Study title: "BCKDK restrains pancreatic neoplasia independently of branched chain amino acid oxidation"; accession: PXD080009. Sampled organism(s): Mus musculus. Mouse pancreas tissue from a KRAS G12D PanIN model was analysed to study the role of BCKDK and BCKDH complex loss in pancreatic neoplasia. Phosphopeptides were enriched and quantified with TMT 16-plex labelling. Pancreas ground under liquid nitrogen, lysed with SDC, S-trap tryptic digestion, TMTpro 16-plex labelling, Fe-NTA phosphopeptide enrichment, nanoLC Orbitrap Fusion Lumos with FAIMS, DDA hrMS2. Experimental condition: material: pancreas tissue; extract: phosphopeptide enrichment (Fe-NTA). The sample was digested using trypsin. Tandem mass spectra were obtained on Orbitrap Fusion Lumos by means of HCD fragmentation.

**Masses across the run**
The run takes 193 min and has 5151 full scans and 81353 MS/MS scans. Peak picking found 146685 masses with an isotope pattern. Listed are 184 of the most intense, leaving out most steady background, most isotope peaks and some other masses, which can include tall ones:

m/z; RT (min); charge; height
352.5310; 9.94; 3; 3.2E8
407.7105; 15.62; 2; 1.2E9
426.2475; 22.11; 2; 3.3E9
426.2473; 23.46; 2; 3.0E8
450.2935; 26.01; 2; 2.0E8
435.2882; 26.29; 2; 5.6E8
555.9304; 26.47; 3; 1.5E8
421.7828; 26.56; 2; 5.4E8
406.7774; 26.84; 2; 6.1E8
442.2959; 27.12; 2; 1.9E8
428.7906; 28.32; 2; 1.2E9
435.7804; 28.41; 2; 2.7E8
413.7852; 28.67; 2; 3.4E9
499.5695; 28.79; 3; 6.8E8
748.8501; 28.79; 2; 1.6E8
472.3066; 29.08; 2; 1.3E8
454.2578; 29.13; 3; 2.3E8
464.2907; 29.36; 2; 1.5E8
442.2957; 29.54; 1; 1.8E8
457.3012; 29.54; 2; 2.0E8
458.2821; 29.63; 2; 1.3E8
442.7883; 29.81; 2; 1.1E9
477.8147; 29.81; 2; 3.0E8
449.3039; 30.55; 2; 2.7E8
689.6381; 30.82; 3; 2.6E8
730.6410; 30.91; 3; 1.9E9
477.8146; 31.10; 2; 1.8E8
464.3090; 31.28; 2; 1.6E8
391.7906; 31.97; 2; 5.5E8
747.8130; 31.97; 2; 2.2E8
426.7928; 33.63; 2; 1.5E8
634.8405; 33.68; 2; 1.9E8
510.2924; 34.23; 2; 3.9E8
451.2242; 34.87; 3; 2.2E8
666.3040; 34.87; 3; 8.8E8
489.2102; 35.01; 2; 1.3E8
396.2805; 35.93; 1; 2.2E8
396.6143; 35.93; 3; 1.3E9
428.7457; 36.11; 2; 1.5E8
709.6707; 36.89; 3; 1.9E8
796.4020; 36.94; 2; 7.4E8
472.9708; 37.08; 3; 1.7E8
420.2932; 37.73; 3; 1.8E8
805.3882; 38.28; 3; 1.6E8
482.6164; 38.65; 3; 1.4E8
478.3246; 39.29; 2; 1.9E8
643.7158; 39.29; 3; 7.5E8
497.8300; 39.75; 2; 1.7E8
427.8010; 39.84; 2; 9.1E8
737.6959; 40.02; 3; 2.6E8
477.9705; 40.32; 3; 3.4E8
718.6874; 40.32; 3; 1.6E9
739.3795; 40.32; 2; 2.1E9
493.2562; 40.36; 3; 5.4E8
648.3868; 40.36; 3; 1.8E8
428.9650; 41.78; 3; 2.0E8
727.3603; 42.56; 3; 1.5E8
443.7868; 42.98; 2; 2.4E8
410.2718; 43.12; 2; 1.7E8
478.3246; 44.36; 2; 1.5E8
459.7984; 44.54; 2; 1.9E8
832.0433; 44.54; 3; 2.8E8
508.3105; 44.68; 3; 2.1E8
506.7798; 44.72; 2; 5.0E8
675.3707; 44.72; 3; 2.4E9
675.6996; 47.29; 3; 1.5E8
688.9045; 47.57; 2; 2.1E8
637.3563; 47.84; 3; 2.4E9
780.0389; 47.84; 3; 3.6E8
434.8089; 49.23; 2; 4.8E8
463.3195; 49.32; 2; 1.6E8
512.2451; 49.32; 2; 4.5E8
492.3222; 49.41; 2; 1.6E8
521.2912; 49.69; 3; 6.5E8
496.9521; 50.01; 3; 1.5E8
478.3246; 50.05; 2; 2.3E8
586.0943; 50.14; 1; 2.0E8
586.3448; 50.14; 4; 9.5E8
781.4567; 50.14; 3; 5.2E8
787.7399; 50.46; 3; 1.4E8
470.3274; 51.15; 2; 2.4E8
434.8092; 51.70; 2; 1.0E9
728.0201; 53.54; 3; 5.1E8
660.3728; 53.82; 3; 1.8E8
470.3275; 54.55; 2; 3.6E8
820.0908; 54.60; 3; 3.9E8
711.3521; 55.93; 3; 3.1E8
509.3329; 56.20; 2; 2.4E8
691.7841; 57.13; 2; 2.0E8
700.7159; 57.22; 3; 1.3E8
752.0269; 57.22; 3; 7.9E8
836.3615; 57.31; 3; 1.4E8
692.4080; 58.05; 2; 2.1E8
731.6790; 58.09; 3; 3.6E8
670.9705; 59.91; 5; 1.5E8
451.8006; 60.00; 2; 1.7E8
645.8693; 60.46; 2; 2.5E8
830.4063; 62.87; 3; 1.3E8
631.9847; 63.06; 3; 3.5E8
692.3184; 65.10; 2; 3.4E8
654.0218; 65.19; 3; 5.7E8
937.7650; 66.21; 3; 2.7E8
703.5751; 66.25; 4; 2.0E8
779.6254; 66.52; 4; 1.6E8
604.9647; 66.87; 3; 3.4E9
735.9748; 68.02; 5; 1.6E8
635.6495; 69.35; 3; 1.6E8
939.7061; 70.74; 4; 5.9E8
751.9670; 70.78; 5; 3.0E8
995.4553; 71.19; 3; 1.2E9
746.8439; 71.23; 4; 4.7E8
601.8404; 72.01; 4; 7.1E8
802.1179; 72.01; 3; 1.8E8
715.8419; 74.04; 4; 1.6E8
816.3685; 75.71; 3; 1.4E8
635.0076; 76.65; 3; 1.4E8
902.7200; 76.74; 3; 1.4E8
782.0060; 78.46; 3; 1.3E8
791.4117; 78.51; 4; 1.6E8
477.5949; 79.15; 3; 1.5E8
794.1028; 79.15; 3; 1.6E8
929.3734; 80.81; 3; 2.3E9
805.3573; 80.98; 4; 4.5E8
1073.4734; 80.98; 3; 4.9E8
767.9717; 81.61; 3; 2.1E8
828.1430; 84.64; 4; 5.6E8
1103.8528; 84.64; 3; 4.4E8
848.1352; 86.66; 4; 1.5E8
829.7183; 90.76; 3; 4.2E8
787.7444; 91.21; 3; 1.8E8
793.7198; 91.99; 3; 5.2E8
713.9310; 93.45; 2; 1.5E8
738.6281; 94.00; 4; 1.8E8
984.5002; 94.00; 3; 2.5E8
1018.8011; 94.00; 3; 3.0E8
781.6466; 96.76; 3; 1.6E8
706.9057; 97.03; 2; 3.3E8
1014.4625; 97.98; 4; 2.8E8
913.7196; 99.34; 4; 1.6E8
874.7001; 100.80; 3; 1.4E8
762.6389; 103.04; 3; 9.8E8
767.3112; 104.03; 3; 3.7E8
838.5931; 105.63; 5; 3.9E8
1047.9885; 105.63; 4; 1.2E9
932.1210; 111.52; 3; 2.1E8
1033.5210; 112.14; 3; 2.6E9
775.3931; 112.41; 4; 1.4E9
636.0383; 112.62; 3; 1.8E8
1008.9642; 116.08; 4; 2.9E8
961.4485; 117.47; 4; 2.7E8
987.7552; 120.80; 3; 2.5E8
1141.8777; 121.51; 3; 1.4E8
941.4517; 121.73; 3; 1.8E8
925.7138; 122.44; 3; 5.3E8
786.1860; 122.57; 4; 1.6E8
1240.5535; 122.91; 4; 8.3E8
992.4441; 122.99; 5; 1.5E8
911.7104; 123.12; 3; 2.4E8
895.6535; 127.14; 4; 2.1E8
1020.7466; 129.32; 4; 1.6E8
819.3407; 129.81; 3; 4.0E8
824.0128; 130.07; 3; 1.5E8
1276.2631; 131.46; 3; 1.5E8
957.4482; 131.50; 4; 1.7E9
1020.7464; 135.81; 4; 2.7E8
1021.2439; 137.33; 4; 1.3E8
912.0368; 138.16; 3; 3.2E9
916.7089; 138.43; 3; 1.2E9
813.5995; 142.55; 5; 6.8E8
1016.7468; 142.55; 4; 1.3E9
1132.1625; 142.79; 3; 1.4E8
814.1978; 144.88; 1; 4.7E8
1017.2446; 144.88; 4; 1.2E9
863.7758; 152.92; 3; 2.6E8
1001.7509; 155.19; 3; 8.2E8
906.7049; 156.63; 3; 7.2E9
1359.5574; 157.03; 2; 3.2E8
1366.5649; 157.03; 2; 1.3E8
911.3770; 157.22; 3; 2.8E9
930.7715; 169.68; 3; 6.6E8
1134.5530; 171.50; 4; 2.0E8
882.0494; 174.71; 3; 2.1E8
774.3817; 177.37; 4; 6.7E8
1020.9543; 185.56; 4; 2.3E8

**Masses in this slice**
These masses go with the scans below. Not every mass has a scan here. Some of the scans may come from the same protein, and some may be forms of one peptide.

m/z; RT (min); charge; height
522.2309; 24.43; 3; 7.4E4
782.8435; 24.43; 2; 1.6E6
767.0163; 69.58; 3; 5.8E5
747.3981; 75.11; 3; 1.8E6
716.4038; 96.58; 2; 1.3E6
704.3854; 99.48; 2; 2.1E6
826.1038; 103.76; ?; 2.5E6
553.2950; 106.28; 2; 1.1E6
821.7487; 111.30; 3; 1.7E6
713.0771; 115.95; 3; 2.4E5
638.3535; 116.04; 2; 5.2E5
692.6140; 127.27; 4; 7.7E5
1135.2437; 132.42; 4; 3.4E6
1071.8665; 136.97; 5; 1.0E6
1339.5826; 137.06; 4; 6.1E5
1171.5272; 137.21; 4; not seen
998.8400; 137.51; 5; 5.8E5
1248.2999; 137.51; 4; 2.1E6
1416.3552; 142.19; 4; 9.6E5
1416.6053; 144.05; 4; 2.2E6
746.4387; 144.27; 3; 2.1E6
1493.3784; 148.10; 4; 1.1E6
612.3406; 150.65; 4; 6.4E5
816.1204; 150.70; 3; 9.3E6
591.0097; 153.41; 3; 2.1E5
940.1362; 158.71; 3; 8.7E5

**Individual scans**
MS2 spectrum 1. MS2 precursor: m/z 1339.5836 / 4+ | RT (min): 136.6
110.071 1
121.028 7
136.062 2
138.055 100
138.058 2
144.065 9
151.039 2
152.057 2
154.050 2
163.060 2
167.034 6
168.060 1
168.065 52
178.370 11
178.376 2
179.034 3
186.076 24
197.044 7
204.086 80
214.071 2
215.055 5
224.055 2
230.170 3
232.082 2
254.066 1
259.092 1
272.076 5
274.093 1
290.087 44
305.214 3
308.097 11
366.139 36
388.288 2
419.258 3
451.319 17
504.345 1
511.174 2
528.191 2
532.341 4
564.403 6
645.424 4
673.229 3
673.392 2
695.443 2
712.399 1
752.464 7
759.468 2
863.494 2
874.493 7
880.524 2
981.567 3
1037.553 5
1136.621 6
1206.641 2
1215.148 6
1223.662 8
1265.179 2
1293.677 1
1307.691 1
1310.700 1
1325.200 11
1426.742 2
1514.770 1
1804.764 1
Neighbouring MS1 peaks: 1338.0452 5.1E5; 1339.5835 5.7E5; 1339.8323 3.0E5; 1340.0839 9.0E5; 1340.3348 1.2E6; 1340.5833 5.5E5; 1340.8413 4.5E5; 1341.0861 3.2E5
Interpretation: (+304.21)-NLINDYVSN(+2908.98)QTQGMIK(+304.21) (90%)
Matched peaks: y1 451.319, y2 564.403, y3 695.443, y4 752.464, y5 880.524, y6 981.567, y9 1310.700, b1 419.258, b2 532.341, b3 645.424, b4 759.468, b5 874.493, b6 1037.553, b7 1136.621, b8 1223.662, y5-NH3 863.494, y9-NH3 1293.677, b8-NH3 1206.641, a2 504.345, HexNAc fragment oxonium 138.055, HexNAc fragment oxonium 144.065, HexNAc-2H2O oxonium 168.065, HexNAc-H2O oxonium 186.076, HexNAc oxonium 204.086, NeuGc-H2O oxonium 290.087, NeuGc oxonium 308.097, HexHexNAc oxonium 366.139, Hex2HexNAc oxonium 528.191, Y1^2+ 1325.200, Y2^2+ 1426.742, intact tag 305.214

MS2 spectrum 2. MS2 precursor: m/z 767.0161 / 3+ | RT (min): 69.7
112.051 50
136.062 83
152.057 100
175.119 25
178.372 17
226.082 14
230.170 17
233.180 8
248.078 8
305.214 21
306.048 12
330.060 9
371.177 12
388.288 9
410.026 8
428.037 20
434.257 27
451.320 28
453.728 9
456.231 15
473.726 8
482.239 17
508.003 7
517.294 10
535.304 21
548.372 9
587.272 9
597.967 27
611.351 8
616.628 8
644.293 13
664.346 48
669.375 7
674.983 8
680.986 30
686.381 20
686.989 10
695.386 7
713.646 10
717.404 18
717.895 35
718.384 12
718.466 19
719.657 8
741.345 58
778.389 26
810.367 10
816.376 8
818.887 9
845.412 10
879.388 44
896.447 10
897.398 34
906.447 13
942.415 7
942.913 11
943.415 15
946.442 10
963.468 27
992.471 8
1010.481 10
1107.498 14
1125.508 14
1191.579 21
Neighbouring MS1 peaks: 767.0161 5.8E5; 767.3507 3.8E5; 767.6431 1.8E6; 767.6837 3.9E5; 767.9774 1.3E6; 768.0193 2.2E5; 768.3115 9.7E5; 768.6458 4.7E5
Interpretation: (+304.21)-ETENQGLDISS(+79.97)PGMSGHR (95%)
Matched peaks: y1 175.119, y4 456.231, y5 587.272, y6 644.293, y7 741.345, y7^2+ 371.177, b1 434.257, b2 535.304, b3 664.346, b4 778.389, b5 906.447, b6 963.468, b8 1191.579, y8-H3PO4 810.367, y9-H3PO4 897.398, y10-H3PO4 1010.481, y11-H3PO4 1125.508, b2-H2O 517.294, b6-NH3 946.442, intact tag 305.214

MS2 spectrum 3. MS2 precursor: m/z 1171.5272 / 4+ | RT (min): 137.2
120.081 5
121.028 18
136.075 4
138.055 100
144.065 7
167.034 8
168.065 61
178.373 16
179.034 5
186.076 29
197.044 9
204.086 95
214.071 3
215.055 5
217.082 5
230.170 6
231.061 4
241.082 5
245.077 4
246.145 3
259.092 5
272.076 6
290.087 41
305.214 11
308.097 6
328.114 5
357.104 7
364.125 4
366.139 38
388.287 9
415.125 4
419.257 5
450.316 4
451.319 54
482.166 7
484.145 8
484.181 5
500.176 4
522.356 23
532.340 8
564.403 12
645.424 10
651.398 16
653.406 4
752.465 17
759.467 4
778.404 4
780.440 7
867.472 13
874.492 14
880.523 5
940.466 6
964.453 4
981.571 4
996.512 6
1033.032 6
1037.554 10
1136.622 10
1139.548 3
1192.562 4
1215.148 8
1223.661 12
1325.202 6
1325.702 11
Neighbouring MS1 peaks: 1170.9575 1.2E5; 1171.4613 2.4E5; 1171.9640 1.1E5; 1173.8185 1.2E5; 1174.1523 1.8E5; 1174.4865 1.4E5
Interpretation: unassigned

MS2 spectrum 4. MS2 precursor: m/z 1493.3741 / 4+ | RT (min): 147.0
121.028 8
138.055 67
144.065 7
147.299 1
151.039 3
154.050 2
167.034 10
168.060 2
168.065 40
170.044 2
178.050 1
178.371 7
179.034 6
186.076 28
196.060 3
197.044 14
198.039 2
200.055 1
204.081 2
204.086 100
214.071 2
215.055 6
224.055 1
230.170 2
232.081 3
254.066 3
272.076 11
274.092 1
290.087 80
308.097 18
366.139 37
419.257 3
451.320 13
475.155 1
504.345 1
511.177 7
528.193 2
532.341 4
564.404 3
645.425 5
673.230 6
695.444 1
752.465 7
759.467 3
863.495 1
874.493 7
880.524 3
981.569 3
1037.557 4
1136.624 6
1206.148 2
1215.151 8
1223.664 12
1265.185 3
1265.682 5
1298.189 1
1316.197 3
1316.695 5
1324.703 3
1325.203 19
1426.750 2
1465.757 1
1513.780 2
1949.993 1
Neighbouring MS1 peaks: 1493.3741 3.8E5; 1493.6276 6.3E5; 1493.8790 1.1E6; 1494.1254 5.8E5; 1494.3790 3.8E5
Interpretation: (+304.21)-NLINDYVSNQTQGMIK(+304.21) plus an N-glycan near 3524 Da; its composition is open (90%)
Matched peaks: y1 451.320, y2 564.404, y3 695.444, y4 752.465, y5 880.524, y6 981.569, b1 419.257, b2 532.341, b3 645.425, b4 759.467, b5 874.493, b6 1037.557, b7 1136.624, b8 1223.664, b10 1465.757, y5-NH3 863.495, a2 504.345, HexNAc fragment oxonium 138.055, HexNAc fragment oxonium 144.065, HexNAc-2H2O oxonium 168.065, HexNAc-H2O oxonium 186.076, HexNAc oxonium 204.086, NeuGc-H2O oxonium 290.087, NeuGc oxonium 308.097, HexHexNAc oxonium 366.139, Hex2HexNAc oxonium 528.193, Y1^2+ 1325.203, Y2^2+ 1426.750

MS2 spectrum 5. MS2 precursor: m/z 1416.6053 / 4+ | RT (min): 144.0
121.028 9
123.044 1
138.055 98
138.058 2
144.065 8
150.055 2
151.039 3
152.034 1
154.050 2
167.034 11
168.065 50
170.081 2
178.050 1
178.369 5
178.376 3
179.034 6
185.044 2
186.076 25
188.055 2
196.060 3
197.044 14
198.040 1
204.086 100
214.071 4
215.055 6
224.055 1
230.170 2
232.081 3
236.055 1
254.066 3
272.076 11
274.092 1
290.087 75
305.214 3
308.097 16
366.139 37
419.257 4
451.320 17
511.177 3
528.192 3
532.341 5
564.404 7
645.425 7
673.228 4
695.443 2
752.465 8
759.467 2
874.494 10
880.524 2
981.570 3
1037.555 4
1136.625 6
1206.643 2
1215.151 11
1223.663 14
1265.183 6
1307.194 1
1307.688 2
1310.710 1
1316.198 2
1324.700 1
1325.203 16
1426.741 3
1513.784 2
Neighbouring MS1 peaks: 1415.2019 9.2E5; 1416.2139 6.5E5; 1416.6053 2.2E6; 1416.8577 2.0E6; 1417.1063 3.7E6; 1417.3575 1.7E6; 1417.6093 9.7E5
Interpretation: (+304.21)-NLINDYVSN(+3216.08)QTQGMIK(+304.21) as its M+1 isotope (90%)
Matched peaks: y1 451.320, y2 564.404, y3 695.443, y4 752.465, y5 880.524, y6 981.570, y9 1310.710, b1 419.257, b2 532.341, b3 645.425, b4 759.467, b5 874.494, b6 1037.555, b7 1136.625, b8 1223.663, HexNAc fragment oxonium 138.055, HexNAc fragment oxonium 144.065, HexNAc-2H2O oxonium 168.065, HexNAc-H2O oxonium 186.076, HexNAc oxonium 204.086, NeuGc-H2O oxonium 290.087, NeuGc oxonium 308.097, HexHexNAc oxonium 366.139, Hex2HexNAc oxonium 528.192, Y1^2+ 1325.203, Y2^2+ 1426.741, intact tag 305.214

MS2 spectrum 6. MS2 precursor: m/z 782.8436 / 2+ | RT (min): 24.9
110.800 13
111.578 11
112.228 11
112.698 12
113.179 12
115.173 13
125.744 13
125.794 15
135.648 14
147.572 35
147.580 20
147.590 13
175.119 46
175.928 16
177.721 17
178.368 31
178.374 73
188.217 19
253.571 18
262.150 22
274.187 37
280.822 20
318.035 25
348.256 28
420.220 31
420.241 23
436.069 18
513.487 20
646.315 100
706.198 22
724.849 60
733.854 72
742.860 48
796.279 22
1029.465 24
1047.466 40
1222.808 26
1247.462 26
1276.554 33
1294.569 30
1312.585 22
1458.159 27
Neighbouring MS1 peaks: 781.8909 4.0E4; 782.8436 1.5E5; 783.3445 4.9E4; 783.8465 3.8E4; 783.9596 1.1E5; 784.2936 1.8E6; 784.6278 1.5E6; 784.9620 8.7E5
Interpretation: (+304.21)-DSASSS(+79.97)PESASR (50%); else (+304.21)-DSAS(+79.97)SSPESASR (20%); else (+304.21)-DSASS(+79.97)SPESASR (15%); else (+304.21)-DS(+79.97)ASSSPESASR (5%)
Matched peaks under the best match: y1 175.119, y2 262.150, y4 420.220, y6 646.315, b1 420.241, y7-NH3 796.279, y11-H3PO4 1047.466, precursor-H3PO4^2+ 733.854

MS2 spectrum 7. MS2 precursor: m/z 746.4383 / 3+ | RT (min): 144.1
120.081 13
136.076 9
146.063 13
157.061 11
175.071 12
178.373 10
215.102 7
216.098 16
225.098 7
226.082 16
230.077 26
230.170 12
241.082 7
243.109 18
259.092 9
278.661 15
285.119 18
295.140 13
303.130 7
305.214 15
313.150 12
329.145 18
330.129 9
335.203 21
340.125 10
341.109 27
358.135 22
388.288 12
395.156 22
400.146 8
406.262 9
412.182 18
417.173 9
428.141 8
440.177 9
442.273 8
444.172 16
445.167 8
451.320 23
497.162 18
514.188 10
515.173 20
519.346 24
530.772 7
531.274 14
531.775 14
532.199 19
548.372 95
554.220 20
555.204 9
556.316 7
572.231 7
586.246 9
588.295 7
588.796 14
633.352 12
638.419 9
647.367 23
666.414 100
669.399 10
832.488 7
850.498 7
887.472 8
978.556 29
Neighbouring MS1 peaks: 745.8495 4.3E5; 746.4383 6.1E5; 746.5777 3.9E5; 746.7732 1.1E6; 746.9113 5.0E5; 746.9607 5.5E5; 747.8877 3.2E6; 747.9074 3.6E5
Interpretation: (+304.21)-TLFPSQIEELNLPK(+304.21) (99%)
Matched peaks: y1 451.320, y2 548.372, b1 406.262, b2 519.346, b3 666.414, b5 850.498, b6 978.556, b5-H2O 832.488, a3 638.419, internal PSQ-H2O 295.140, internal PSQ 313.150, immonium F 120.081, intact tag 305.214

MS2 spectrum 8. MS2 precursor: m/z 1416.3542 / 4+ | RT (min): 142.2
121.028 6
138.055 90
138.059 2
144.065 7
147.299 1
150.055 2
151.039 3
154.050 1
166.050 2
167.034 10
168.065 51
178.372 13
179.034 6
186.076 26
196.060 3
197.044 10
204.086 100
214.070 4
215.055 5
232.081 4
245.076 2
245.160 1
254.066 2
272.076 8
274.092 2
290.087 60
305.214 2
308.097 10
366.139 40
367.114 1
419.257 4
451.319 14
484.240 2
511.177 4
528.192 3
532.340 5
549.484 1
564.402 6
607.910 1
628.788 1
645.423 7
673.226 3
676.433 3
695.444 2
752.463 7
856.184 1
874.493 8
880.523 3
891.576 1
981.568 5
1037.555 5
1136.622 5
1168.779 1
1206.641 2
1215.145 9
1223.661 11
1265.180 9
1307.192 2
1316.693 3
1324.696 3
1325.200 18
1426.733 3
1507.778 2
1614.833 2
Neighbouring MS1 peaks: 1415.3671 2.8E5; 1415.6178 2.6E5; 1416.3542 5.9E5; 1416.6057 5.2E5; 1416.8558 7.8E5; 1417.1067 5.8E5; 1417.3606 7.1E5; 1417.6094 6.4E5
Interpretation: (+304.21)-NLINDYVSN(+3216.08)QTQGMIK(+304.21) (90%)
Matched peaks: y1 451.319, y2 564.402, y3 695.444, y4 752.463, y5 880.523, y6 981.568, b1 419.257, b2 532.340, b3 645.423, b5 874.493, b6 1037.555, b7 1136.622, b8 1223.661, HexNAc fragment oxonium 138.055, HexNAc fragment oxonium 144.065, HexNAc-2H2O oxonium 168.065, HexNAc-H2O oxonium 186.076, HexNAc oxonium 204.086, NeuGc-H2O oxonium 290.087, NeuGc oxonium 308.097, HexHexNAc oxonium 366.139, Hex2HexNAc oxonium 528.192, Y1^2+ 1325.200, Y2^2+ 1426.733, Y3^2+ 1507.778, intact tag 305.214

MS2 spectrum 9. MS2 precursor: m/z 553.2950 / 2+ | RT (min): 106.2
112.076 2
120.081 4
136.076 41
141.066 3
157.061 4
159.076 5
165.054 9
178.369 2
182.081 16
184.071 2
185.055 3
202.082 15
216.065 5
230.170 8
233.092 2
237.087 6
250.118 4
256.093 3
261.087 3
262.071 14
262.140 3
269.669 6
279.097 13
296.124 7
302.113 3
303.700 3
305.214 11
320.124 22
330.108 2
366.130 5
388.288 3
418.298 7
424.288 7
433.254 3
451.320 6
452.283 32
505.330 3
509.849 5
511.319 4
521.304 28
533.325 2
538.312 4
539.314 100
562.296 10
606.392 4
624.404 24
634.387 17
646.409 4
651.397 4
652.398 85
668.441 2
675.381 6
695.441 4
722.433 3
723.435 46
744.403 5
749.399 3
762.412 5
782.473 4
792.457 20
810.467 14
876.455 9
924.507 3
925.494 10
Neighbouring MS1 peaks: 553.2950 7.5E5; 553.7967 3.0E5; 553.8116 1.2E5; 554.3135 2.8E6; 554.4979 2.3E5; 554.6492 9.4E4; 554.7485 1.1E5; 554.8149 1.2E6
Interpretation: (+304.21)-FSIASNY (99%)
Matched peaks: y1 182.081, y2 296.124, b1 452.283, b2 539.314, b3 652.398, b4 723.435, b5 810.467, b6 924.507, y2-NH3 279.097, y3-NH3 366.130, b2-H2O 521.304, b3-H2O 634.387, b5-H2O 792.457, a1 424.288, a2 511.319, a3 624.404, a4 695.441, a5 782.473, internal AS-H2O 141.066, internal AS 159.076, internal SN-H2O 184.071, internal SN 202.082, immonium F 120.081, immonium Y 136.076, intact tag 305.214

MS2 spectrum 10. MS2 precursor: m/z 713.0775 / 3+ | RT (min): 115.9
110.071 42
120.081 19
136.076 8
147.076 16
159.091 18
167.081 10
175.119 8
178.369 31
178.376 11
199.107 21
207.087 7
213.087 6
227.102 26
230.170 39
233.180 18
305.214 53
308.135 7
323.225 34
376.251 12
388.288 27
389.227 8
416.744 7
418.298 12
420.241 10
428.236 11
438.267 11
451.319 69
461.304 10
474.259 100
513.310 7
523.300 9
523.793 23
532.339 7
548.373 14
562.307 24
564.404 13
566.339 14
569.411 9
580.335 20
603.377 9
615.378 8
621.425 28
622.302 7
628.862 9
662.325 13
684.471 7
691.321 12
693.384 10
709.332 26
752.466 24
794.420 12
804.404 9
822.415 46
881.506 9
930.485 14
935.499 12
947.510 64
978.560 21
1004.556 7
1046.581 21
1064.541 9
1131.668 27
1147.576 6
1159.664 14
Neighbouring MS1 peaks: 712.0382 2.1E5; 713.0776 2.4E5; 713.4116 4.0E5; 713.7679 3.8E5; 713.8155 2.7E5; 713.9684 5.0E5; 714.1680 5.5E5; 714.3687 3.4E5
Interpretation: (+304.21)-RLEEDVLPEMGIK(+304.21) (99%)
Matched peaks: y1 451.319, y2 564.404, y3 621.425, y4 752.466, y5 881.506, y6 978.560, b4^2+ 416.744, b5 947.510, b5^2+ 474.259, b6 1046.581, b6^2+ 523.793, b7 1159.664, b7^2+ 580.335, b8^2+ 628.862, b9^2+ 693.384, b5-NH3 930.485, a7 1131.668, intact tag 305.214

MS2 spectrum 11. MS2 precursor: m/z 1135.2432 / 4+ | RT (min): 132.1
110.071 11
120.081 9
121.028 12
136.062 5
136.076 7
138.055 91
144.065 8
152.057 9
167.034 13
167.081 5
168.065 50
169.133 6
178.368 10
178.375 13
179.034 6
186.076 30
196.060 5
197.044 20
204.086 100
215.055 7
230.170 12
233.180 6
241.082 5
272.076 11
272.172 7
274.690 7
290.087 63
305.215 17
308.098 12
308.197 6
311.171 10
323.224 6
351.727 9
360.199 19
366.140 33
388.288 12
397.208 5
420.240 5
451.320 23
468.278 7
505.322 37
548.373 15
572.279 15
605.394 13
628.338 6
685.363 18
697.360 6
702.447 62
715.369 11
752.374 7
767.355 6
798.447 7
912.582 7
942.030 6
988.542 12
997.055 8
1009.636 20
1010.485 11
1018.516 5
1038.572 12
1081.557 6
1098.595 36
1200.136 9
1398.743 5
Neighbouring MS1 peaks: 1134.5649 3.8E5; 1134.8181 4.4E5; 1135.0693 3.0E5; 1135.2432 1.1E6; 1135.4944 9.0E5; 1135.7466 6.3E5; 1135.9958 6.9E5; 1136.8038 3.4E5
Interpretation: (+304.21)-YTGN(+2543.85)ASALLILPDQGR as its M+1 isotope (90%)
Matched peaks: y3 360.199, y5 572.279, y6 685.363, y7 798.447, b1 468.278, HexNAc fragment oxonium 138.055, HexNAc fragment oxonium 144.065, HexNAc-2H2O oxonium 168.065, HexNAc-H2O oxonium 186.076, HexNAc oxonium 204.086, NeuGc-H2O oxonium 290.087, NeuGc oxonium 308.098, HexHexNAc oxonium 366.140, Y0^2+ 997.055, Y1^2+ 1098.595, Y2^2+ 1200.136, immonium Y 136.076, intact tag 305.215

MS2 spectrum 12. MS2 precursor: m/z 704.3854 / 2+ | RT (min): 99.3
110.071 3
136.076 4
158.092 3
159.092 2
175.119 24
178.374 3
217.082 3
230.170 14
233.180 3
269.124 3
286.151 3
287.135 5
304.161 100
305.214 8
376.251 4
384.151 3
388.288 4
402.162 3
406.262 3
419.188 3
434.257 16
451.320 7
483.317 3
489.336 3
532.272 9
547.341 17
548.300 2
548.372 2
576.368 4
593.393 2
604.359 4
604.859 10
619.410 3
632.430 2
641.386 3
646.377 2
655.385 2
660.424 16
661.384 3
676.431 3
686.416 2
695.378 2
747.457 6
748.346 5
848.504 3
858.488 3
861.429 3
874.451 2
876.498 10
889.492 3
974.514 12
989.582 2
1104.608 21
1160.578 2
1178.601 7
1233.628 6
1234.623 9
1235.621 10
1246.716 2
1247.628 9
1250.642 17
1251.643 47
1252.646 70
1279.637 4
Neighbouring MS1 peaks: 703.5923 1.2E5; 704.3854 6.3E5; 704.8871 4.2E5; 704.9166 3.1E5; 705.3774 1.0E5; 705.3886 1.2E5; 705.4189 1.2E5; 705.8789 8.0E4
Interpretation: (+304.21)-ELISELDER (99%)
Matched peaks: y1 175.119, y2 304.161, y3 419.188, y4 532.272, y6 748.346, y7 861.429, y8 974.514, b1 434.257, b2 547.341, b3 660.424, b4 747.457, b5 876.498, b6 989.582, b7 1104.608, y1-NH3 158.092, y2-H2O 286.151, y2-NH3 287.135, y3-NH3 402.162, b5-H2O 858.488, a1 406.262, a3 632.430, a5 848.504, precursor-H2O^2+ 695.378, internal SE 217.082, intact tag 305.214

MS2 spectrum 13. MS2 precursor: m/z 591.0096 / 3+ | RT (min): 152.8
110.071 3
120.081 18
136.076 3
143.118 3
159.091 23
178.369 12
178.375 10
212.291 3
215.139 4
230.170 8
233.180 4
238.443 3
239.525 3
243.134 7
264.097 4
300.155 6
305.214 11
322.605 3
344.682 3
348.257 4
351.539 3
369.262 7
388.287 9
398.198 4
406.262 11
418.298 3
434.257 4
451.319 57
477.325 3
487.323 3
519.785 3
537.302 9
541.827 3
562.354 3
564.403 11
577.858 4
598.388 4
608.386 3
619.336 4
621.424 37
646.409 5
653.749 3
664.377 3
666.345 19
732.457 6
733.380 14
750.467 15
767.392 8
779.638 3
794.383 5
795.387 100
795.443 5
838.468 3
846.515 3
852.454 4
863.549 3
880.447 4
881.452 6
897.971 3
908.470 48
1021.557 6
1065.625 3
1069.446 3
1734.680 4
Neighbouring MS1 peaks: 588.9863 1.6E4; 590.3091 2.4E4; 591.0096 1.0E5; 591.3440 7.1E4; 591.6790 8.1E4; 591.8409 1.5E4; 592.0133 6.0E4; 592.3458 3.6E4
Interpretation: (+304.21)-TMEEILEGLK(+304.21) (99%)
Matched peaks: y1 451.319, y2 564.403, y3 621.424, y4 750.467, y5 863.549, b1 406.262, b2 537.302, b3 666.345, b4 795.387, b5 908.470, b6 1021.557, y4-H2O 732.457, a4 767.392, internal EI-CO 215.139, internal EI 243.134, internal LEG 300.155, intact tag 305.214

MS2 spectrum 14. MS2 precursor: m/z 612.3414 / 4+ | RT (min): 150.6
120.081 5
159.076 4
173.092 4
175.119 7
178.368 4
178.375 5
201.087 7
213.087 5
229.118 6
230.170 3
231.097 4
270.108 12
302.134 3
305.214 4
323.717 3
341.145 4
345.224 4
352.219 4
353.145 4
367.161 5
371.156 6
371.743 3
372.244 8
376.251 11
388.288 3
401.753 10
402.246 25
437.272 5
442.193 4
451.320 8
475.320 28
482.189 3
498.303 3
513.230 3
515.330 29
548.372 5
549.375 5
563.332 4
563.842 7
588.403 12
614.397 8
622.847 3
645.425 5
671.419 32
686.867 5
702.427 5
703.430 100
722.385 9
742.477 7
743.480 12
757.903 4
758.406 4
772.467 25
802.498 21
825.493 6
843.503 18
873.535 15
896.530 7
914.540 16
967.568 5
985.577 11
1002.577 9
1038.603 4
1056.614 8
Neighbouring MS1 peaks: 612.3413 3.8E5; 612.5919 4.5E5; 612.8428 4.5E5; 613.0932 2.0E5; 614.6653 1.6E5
Interpretation: (+304.21)-AVLDVAETGTEAAAATGVIGGIR (99%)
Matched peaks: y1 175.119, y3 345.224, y4 402.246, y5 515.330, y6 614.397, y7 671.419, y8 772.467, y9 843.503, y10 914.540, y11 985.577, y12 1056.614, b1 376.251, b2 475.320, b3 588.403, b4 703.430, b5 802.498, b6 873.535, b7 1002.577, y5-NH3 498.303, y9-H2O 825.493, y10-H2O 896.530, y11-H2O 967.568, y12-H2O 1038.603, internal TG 159.076, internal AT 173.092, internal AE 201.087, internal ET-H2O 213.087, internal LD 229.118, internal ET 231.097, internal AET 302.134, intact tag 305.214

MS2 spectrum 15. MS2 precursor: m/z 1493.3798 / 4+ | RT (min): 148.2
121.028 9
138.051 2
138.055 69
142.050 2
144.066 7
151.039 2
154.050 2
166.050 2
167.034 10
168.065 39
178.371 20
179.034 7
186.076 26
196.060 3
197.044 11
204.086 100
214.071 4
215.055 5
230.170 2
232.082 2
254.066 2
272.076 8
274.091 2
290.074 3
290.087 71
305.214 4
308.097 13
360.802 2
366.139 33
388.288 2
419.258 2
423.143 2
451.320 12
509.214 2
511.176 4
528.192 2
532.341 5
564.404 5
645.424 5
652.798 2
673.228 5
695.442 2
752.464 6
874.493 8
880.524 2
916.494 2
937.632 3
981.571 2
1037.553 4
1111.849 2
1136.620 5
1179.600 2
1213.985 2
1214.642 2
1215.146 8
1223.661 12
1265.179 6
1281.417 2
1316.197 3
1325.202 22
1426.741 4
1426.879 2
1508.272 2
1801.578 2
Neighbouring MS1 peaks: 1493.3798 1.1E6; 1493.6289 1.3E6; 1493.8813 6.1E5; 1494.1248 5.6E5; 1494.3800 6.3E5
Interpretation: (+304.21)-NLINDYVSNQTQGMIK(+304.21), glycosylated (about 3524 Da of glycan, composition uncertain) (90%)
Matched peaks: y1 451.320, y2 564.404, y3 695.442, y4 752.464, y5 880.524, y6 981.571, b1 419.258, b2 532.341, b3 645.424, b5 874.493, b6 1037.553, b7 1136.620, b8 1223.661, HexNAc fragment oxonium 138.055, HexNAc fragment oxonium 144.066, HexNAc-2H2O oxonium 168.065, HexNAc-H2O oxonium 186.076, HexNAc oxonium 204.086, NeuGc-H2O oxonium 290.087, NeuGc oxonium 308.097, HexHexNAc oxonium 366.139, Hex2HexNAc oxonium 528.192, Y1^2+ 1325.202, Y2^2+ 1426.741, intact tag 305.214

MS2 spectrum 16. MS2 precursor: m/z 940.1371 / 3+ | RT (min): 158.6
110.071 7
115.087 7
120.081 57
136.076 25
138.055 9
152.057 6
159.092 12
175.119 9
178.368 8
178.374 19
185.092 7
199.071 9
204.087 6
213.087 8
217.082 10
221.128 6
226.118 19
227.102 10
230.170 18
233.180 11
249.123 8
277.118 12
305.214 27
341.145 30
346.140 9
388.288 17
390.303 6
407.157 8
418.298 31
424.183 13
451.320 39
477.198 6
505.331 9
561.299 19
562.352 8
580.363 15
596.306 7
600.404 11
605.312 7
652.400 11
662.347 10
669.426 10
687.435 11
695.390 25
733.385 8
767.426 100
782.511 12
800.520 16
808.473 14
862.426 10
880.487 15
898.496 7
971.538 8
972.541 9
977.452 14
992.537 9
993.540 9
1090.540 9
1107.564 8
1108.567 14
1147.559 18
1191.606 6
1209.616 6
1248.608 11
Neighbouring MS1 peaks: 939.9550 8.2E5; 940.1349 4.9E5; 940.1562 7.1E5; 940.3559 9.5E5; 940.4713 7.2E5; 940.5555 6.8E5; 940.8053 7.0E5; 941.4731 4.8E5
Interpretation: (+304.21)-ISFDPQDTFESEFYLDEK(+304.21) (99%)
Matched peaks: y1 451.320, y2 580.363, y3 695.390, y4 808.473, y5 971.538, b1 418.298, b2 505.331, b3 652.400, b4 767.426, b6 992.537, b7 1107.564, y2-H2O 562.352, b7-NH3 1090.540, a1 390.303, internal DP-CO 185.092, internal DT-H2O 199.071, internal DP 213.087, internal DT 217.082, internal TF-CO 221.128, internal PQ 226.118, internal TF 249.123, internal FE 277.118, internal DPQ 341.145, immonium F 120.081, immonium Y 136.076, intact tag 305.214, y5 iso1 972.541, b6 iso1 993.540

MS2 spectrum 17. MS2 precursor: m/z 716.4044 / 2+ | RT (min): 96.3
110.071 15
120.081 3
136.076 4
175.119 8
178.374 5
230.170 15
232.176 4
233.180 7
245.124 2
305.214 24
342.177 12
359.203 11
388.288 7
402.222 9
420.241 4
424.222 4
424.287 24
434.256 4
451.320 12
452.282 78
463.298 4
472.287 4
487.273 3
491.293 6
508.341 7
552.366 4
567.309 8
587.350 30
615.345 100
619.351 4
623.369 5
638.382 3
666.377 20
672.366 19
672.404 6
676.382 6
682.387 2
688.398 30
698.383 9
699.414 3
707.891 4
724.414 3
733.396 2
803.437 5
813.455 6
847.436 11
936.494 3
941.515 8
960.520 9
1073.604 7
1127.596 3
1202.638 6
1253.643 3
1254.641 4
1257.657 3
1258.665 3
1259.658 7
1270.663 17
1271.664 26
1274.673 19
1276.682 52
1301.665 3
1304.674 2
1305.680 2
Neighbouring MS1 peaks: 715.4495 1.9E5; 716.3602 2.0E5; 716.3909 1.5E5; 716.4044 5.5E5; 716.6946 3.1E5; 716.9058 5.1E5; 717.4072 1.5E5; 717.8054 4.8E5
Interpretation: (+304.21)-WQNNLLPSR (90%)
Matched peaks: y1 175.119, y3 359.203, y4 472.287, y6 699.414, y7 813.455, y8 941.515, b1 491.293, b2 619.351, b3 733.396, b4 847.436, b5 960.520, b6 1073.604, y2-NH3 245.124, y3-NH3 342.177, y6-NH3 682.387, a1 463.298, precursor-NH3^2+ 707.891, intact tag 305.214

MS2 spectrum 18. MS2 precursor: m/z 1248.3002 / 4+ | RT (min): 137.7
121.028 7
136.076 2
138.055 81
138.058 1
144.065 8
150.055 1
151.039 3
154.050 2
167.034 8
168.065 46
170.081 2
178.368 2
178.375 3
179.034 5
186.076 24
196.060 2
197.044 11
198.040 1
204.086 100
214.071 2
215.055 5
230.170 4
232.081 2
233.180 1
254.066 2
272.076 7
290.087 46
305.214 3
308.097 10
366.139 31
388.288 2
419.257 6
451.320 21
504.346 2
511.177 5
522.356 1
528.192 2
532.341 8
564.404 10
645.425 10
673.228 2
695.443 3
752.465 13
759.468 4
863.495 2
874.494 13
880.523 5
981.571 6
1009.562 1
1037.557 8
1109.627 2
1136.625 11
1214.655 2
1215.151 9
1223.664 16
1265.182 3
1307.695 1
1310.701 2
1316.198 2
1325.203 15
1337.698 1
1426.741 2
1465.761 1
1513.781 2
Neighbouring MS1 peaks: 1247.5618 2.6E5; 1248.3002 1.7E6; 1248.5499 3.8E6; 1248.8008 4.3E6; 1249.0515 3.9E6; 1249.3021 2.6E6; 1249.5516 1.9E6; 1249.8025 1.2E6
Interpretation: (+304.21)-NLINDYVSN(+2543.85)QTQGMIK(+304.21) (90%)
Matched peaks: y1 451.320, y2 564.404, y3 695.443, y4 752.465, y5 880.523, y6 981.571, y7 1109.627, y9 1310.701, b1 419.257, b2 532.341, b3 645.425, b4 759.468, b5 874.494, b6 1037.557, b7 1136.625, b8 1223.664, b9 1337.698, b10 1465.761, y5-NH3 863.495, a2 504.346, a6 1009.562, HexNAc fragment oxonium 138.055, HexNAc fragment oxonium 144.065, HexNAc-2H2O oxonium 168.065, HexNAc-H2O oxonium 186.076, HexNAc oxonium 204.086, NeuGc-H2O oxonium 290.087, NeuGc oxonium 308.097, HexHexNAc oxonium 366.139, Hex2HexNAc oxonium 528.192, Y1^2+ 1325.203, Y2^2+ 1426.741, immonium Y 136.076, intact tag 305.214

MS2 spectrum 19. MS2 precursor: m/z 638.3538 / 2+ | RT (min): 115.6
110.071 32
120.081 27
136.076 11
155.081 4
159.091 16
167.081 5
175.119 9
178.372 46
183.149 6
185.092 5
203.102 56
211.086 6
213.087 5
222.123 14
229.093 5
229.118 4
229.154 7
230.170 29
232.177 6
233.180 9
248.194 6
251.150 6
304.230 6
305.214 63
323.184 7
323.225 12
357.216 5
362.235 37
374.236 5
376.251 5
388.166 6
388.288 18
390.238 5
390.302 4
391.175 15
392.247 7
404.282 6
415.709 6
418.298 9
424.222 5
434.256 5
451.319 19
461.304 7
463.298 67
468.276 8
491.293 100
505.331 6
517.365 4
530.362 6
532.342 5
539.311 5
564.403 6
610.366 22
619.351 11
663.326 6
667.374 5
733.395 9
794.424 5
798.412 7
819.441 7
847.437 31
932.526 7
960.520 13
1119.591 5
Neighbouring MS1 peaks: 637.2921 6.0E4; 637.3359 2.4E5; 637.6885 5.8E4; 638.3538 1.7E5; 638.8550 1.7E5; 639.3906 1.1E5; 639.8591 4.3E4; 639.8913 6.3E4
Relative to scan 17, this peptide measures about 156.10 Da lighter. Recurring here: that scan's b1, b2, b3, b4 and b5. Shifted by that mass: scan 17's y3 to 203.102 (y2 here).
Interpretation: (+304.21)-WQNNLLPS (98%)
Matched peaks: y2 203.102, b1 491.293, b2 619.351, b3 733.395, b4 847.437, b5 960.520, y2-H2O 185.092, a1 463.298, a4 819.441, a5 932.526, immonium W 159.091, intact tag 305.214

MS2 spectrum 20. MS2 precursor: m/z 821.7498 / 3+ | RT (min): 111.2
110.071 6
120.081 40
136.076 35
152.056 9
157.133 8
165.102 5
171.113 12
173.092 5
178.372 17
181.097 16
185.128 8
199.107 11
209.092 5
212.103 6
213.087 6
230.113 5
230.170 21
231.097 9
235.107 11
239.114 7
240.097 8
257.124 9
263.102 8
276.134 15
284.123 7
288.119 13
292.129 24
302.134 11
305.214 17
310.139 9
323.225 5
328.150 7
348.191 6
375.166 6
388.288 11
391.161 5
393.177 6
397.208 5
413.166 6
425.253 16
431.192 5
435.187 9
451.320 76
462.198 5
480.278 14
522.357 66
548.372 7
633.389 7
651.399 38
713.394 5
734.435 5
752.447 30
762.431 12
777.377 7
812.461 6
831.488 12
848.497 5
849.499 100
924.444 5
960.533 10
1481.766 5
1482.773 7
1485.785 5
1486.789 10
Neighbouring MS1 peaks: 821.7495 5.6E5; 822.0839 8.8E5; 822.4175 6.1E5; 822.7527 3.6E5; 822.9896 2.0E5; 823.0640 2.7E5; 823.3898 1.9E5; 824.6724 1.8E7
Interpretation: ALYQTEAFTADFQQPTEAK(+304.21) (99%)
Matched peaks: y1 451.320, y2 522.357, y3 651.399, y4 752.447, y5 849.499, y5^2+ 425.253, b2 185.128, b3 348.191, b7 777.377, b8 924.444, y3-H2O 633.389, y4-H2O 734.435, y5-H2O 831.488, y6-NH3 960.533, y6-H2O^2+ 480.278, a2 157.133, internal PT-CO 171.113, internal TA 173.092, internal PT-H2O 181.097, internal PT 199.107, internal QT-H2O 212.103, internal TE-H2O 213.087, internal QT 230.113, internal TE 231.097, internal DF-CO 235.107, internal QQ 257.124, internal DF 263.102, internal FQ 276.134, internal TEA-H2O 284.123, internal TAD 288.119, internal YQ 292.129, internal TEA 302.134, internal PTE-H2O 310.139, internal PTE 328.150, internal YQT-H2O 375.166, internal DFQ 391.161, internal YQT 393.177, internal FTAD 435.187, internal ADFQ 462.198, immonium F 120.081, immonium Y 136.076, intact tag 305.214

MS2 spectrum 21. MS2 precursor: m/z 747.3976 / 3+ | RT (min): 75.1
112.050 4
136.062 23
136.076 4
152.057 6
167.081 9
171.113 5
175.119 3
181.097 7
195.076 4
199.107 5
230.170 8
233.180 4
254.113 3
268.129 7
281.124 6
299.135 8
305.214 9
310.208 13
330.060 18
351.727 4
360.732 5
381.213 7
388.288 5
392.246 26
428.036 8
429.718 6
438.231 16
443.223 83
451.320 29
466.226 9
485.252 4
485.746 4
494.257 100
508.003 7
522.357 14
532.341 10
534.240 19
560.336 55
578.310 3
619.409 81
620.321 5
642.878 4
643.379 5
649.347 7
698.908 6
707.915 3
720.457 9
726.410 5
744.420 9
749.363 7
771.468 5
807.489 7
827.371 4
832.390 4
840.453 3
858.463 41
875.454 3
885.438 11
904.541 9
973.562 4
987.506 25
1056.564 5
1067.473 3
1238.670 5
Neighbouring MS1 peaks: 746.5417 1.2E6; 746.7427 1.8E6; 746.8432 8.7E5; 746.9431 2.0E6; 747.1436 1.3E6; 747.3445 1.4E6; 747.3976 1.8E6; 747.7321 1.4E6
Interpretation: (+304.21)-SPAPSNPTLS(+79.97)PSTPAK(+304.21) (99%)
Matched peaks: y1 451.320, y2 522.357, y3 619.409, y3^2+ 310.208, y4 720.457, y4^2+ 360.732, y5 807.489, y6 904.541, b1 392.246, b3 560.336, b5 744.420, b6 858.463, b8 1056.564, y4-H2O^2+ 351.727, y7-H3PO4 973.562, y10-H3PO4^2+ 642.878, b5-H2O 726.410, b6-H2O 840.453, b10-H3PO4 1238.670, a3 532.341, internal PT-CO 171.113, internal PT-H2O 181.097, internal PT 199.107, internal PSN-H2O 281.124, internal PSN 299.135, intact tag 305.214, y10-H3PO4^2+ iso1 643.379

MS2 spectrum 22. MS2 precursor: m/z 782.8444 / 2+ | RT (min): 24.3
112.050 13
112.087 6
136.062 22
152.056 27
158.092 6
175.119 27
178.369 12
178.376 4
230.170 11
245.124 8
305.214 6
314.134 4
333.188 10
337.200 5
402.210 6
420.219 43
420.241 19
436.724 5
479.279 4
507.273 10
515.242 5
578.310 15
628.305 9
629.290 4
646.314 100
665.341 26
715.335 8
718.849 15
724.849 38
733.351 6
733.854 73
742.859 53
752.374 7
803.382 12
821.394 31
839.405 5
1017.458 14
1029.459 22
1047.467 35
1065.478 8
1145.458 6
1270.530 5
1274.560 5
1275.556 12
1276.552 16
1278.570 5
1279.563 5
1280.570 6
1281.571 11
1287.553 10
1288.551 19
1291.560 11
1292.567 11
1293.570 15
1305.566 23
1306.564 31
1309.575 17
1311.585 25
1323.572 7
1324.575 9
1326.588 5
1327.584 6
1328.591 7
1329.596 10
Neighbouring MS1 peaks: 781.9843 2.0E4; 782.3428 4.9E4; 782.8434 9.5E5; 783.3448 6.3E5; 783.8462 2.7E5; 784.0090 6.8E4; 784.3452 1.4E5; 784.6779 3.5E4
Interpretation: (+304.21)-DSASSS(+79.97)PESASR (95%)
Matched peaks: y1 175.119, y3 333.188, y4 420.219, y6 646.314, b1 420.241, b2 507.273, b3 578.310, b4 665.341, b5 752.374, b8 1145.458, y1-NH3 158.092, y2-NH3 245.124, y4-H2O 402.210, y6-H2O 628.305, y6-NH3 629.290, y7-H3PO4 715.335, y11-H3PO4 1047.467, b6-H3PO4 821.394, a2 479.279, precursor-H3PO4^2+ 733.854, internal PES 314.134, immonium R-NH3 112.087, intact tag 305.214

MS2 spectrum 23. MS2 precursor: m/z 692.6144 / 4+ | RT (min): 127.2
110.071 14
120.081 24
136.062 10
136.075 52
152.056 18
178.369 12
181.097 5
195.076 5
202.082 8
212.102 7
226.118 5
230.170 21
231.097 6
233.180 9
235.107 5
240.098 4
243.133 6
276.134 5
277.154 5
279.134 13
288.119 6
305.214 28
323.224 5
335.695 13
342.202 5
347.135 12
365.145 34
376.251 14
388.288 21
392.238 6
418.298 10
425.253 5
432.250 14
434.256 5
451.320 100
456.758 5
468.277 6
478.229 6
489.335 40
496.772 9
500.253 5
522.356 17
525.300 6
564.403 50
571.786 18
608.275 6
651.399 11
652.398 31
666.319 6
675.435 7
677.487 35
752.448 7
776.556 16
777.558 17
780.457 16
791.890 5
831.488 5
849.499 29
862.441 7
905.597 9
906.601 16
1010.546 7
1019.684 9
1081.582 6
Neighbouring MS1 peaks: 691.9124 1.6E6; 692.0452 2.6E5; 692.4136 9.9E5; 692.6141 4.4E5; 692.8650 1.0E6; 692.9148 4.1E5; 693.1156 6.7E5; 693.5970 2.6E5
Compared with scan 20, the neutral mass is about 304.20 Da heavier. Shared peaks include scan 20's y1, y2, y3, y4, y5 and y5^2+. Shifted by that mass: scan 20's b2 to 489.335, b3 to 652.398, b7 to 1081.582.
Interpretation: (+304.21)-ALYQTEAFTADFQQPTEAK(+304.21) (99%)
Matched peaks: y1 451.320, y2 522.356, y3 651.399, y4 752.448, y5 849.499, y5^2+ 425.253, b1 376.251, b2 489.335, b3 652.398, b4 780.457, b6 1010.546, b7 1081.582, y5-H2O 831.488, internal TAD 288.119, immonium F 120.081, immonium Y 136.075, intact tag 305.214

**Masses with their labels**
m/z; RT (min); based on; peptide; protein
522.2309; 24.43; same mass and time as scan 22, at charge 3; (+304.21)-DSASSS(+79.97)PESASR; Vgll4
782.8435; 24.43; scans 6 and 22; (+304.21)-DSASSS(+79.97)PESASR; Vgll4
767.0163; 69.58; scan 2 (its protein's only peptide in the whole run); (+304.21)-ETENQGLDISS(+79.97)PGMSGHR; Taf7 (rests on one peptide)
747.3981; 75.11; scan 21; (+304.21)-SPAPSNPTLS(+79.97)PSTPAK(+304.21); Mybbp1a
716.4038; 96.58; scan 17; (+304.21)-WQNNLLPSR; Rps15a
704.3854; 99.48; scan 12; (+304.21)-ELISELDER; Serpina3k
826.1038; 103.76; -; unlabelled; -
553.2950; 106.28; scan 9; (+304.21)-FSIASNY; Serpina3k
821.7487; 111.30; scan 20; ALYQTEAFTADFQQPTEAK(+304.21); Serpina3k
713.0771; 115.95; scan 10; (+304.21)-RLEEDVLPEMGIK(+304.21); Serpina3k
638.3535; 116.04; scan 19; (+304.21)-WQNNLLPS; Rps15a
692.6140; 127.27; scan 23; (+304.21)-ALYQTEAFTADFQQPTEAK(+304.21); Serpina3k
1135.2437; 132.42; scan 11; (+304.21)-YTGN(+2543.85)ASALLILPDQGR as its M+1 isotope; Serpina3k
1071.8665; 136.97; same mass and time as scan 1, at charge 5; (+304.21)-NLINDYVSN(+2908.98)QTQGMIK(+304.21); Serpina3k
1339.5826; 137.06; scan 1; (+304.21)-NLINDYVSN(+2908.98)QTQGMIK(+304.21); Serpina3k
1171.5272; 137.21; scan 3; unlabelled; -
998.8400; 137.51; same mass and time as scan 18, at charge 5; (+304.21)-NLINDYVSN(+2543.85)QTQGMIK(+304.21); Serpina3k
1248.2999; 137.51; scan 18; (+304.21)-NLINDYVSN(+2543.85)QTQGMIK(+304.21); Serpina3k
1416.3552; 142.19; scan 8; (+304.21)-NLINDYVSN(+3216.08)QTQGMIK(+304.21); Serpina3k
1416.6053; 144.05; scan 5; (+304.21)-NLINDYVSN(+3216.08)QTQGMIK(+304.21) as its M+1 isotope; Serpina3k
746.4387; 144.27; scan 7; (+304.21)-TLFPSQIEELNLPK(+304.21); Serpina3k
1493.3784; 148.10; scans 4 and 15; (+304.21)-NLINDYVSNQTQGMIK(+304.21), glycosylated (about 3524 Da of glycan, composition uncertain); Serpina3k
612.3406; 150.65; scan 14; (+304.21)-AVLDVAETGTEAAAATGVIGGIR; Serpina3k
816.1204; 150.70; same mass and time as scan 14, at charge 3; (+304.21)-AVLDVAETGTEAAAATGVIGGIR; Serpina3k
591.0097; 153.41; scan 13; (+304.21)-TMEEILEGLK(+304.21); Serpina3k
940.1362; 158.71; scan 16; (+304.21)-ISFDPQDTFESEFYLDEK(+304.21); Serpina3k (or a close relative)

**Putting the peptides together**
- Scans 1, 4, 5, 7, 8, 9, 10, 11, 12, 13, 14, 15, 16, 18, 20 and 23: 10 peptides of Serine protease inhibitor A3K (Serpina3k, P07759). These scans cover residues 94-103, 158-201, 218-235, 267-282, 301-334 and 361-383 of its 418 residues. 1 of the peptides could also come from a close relative.
- Scans 17 and 19: 2 peptides of Small ribosomal subunit protein uS8 (Rps15a, P62245). These scans cover residues 89-97 of its 130 residues.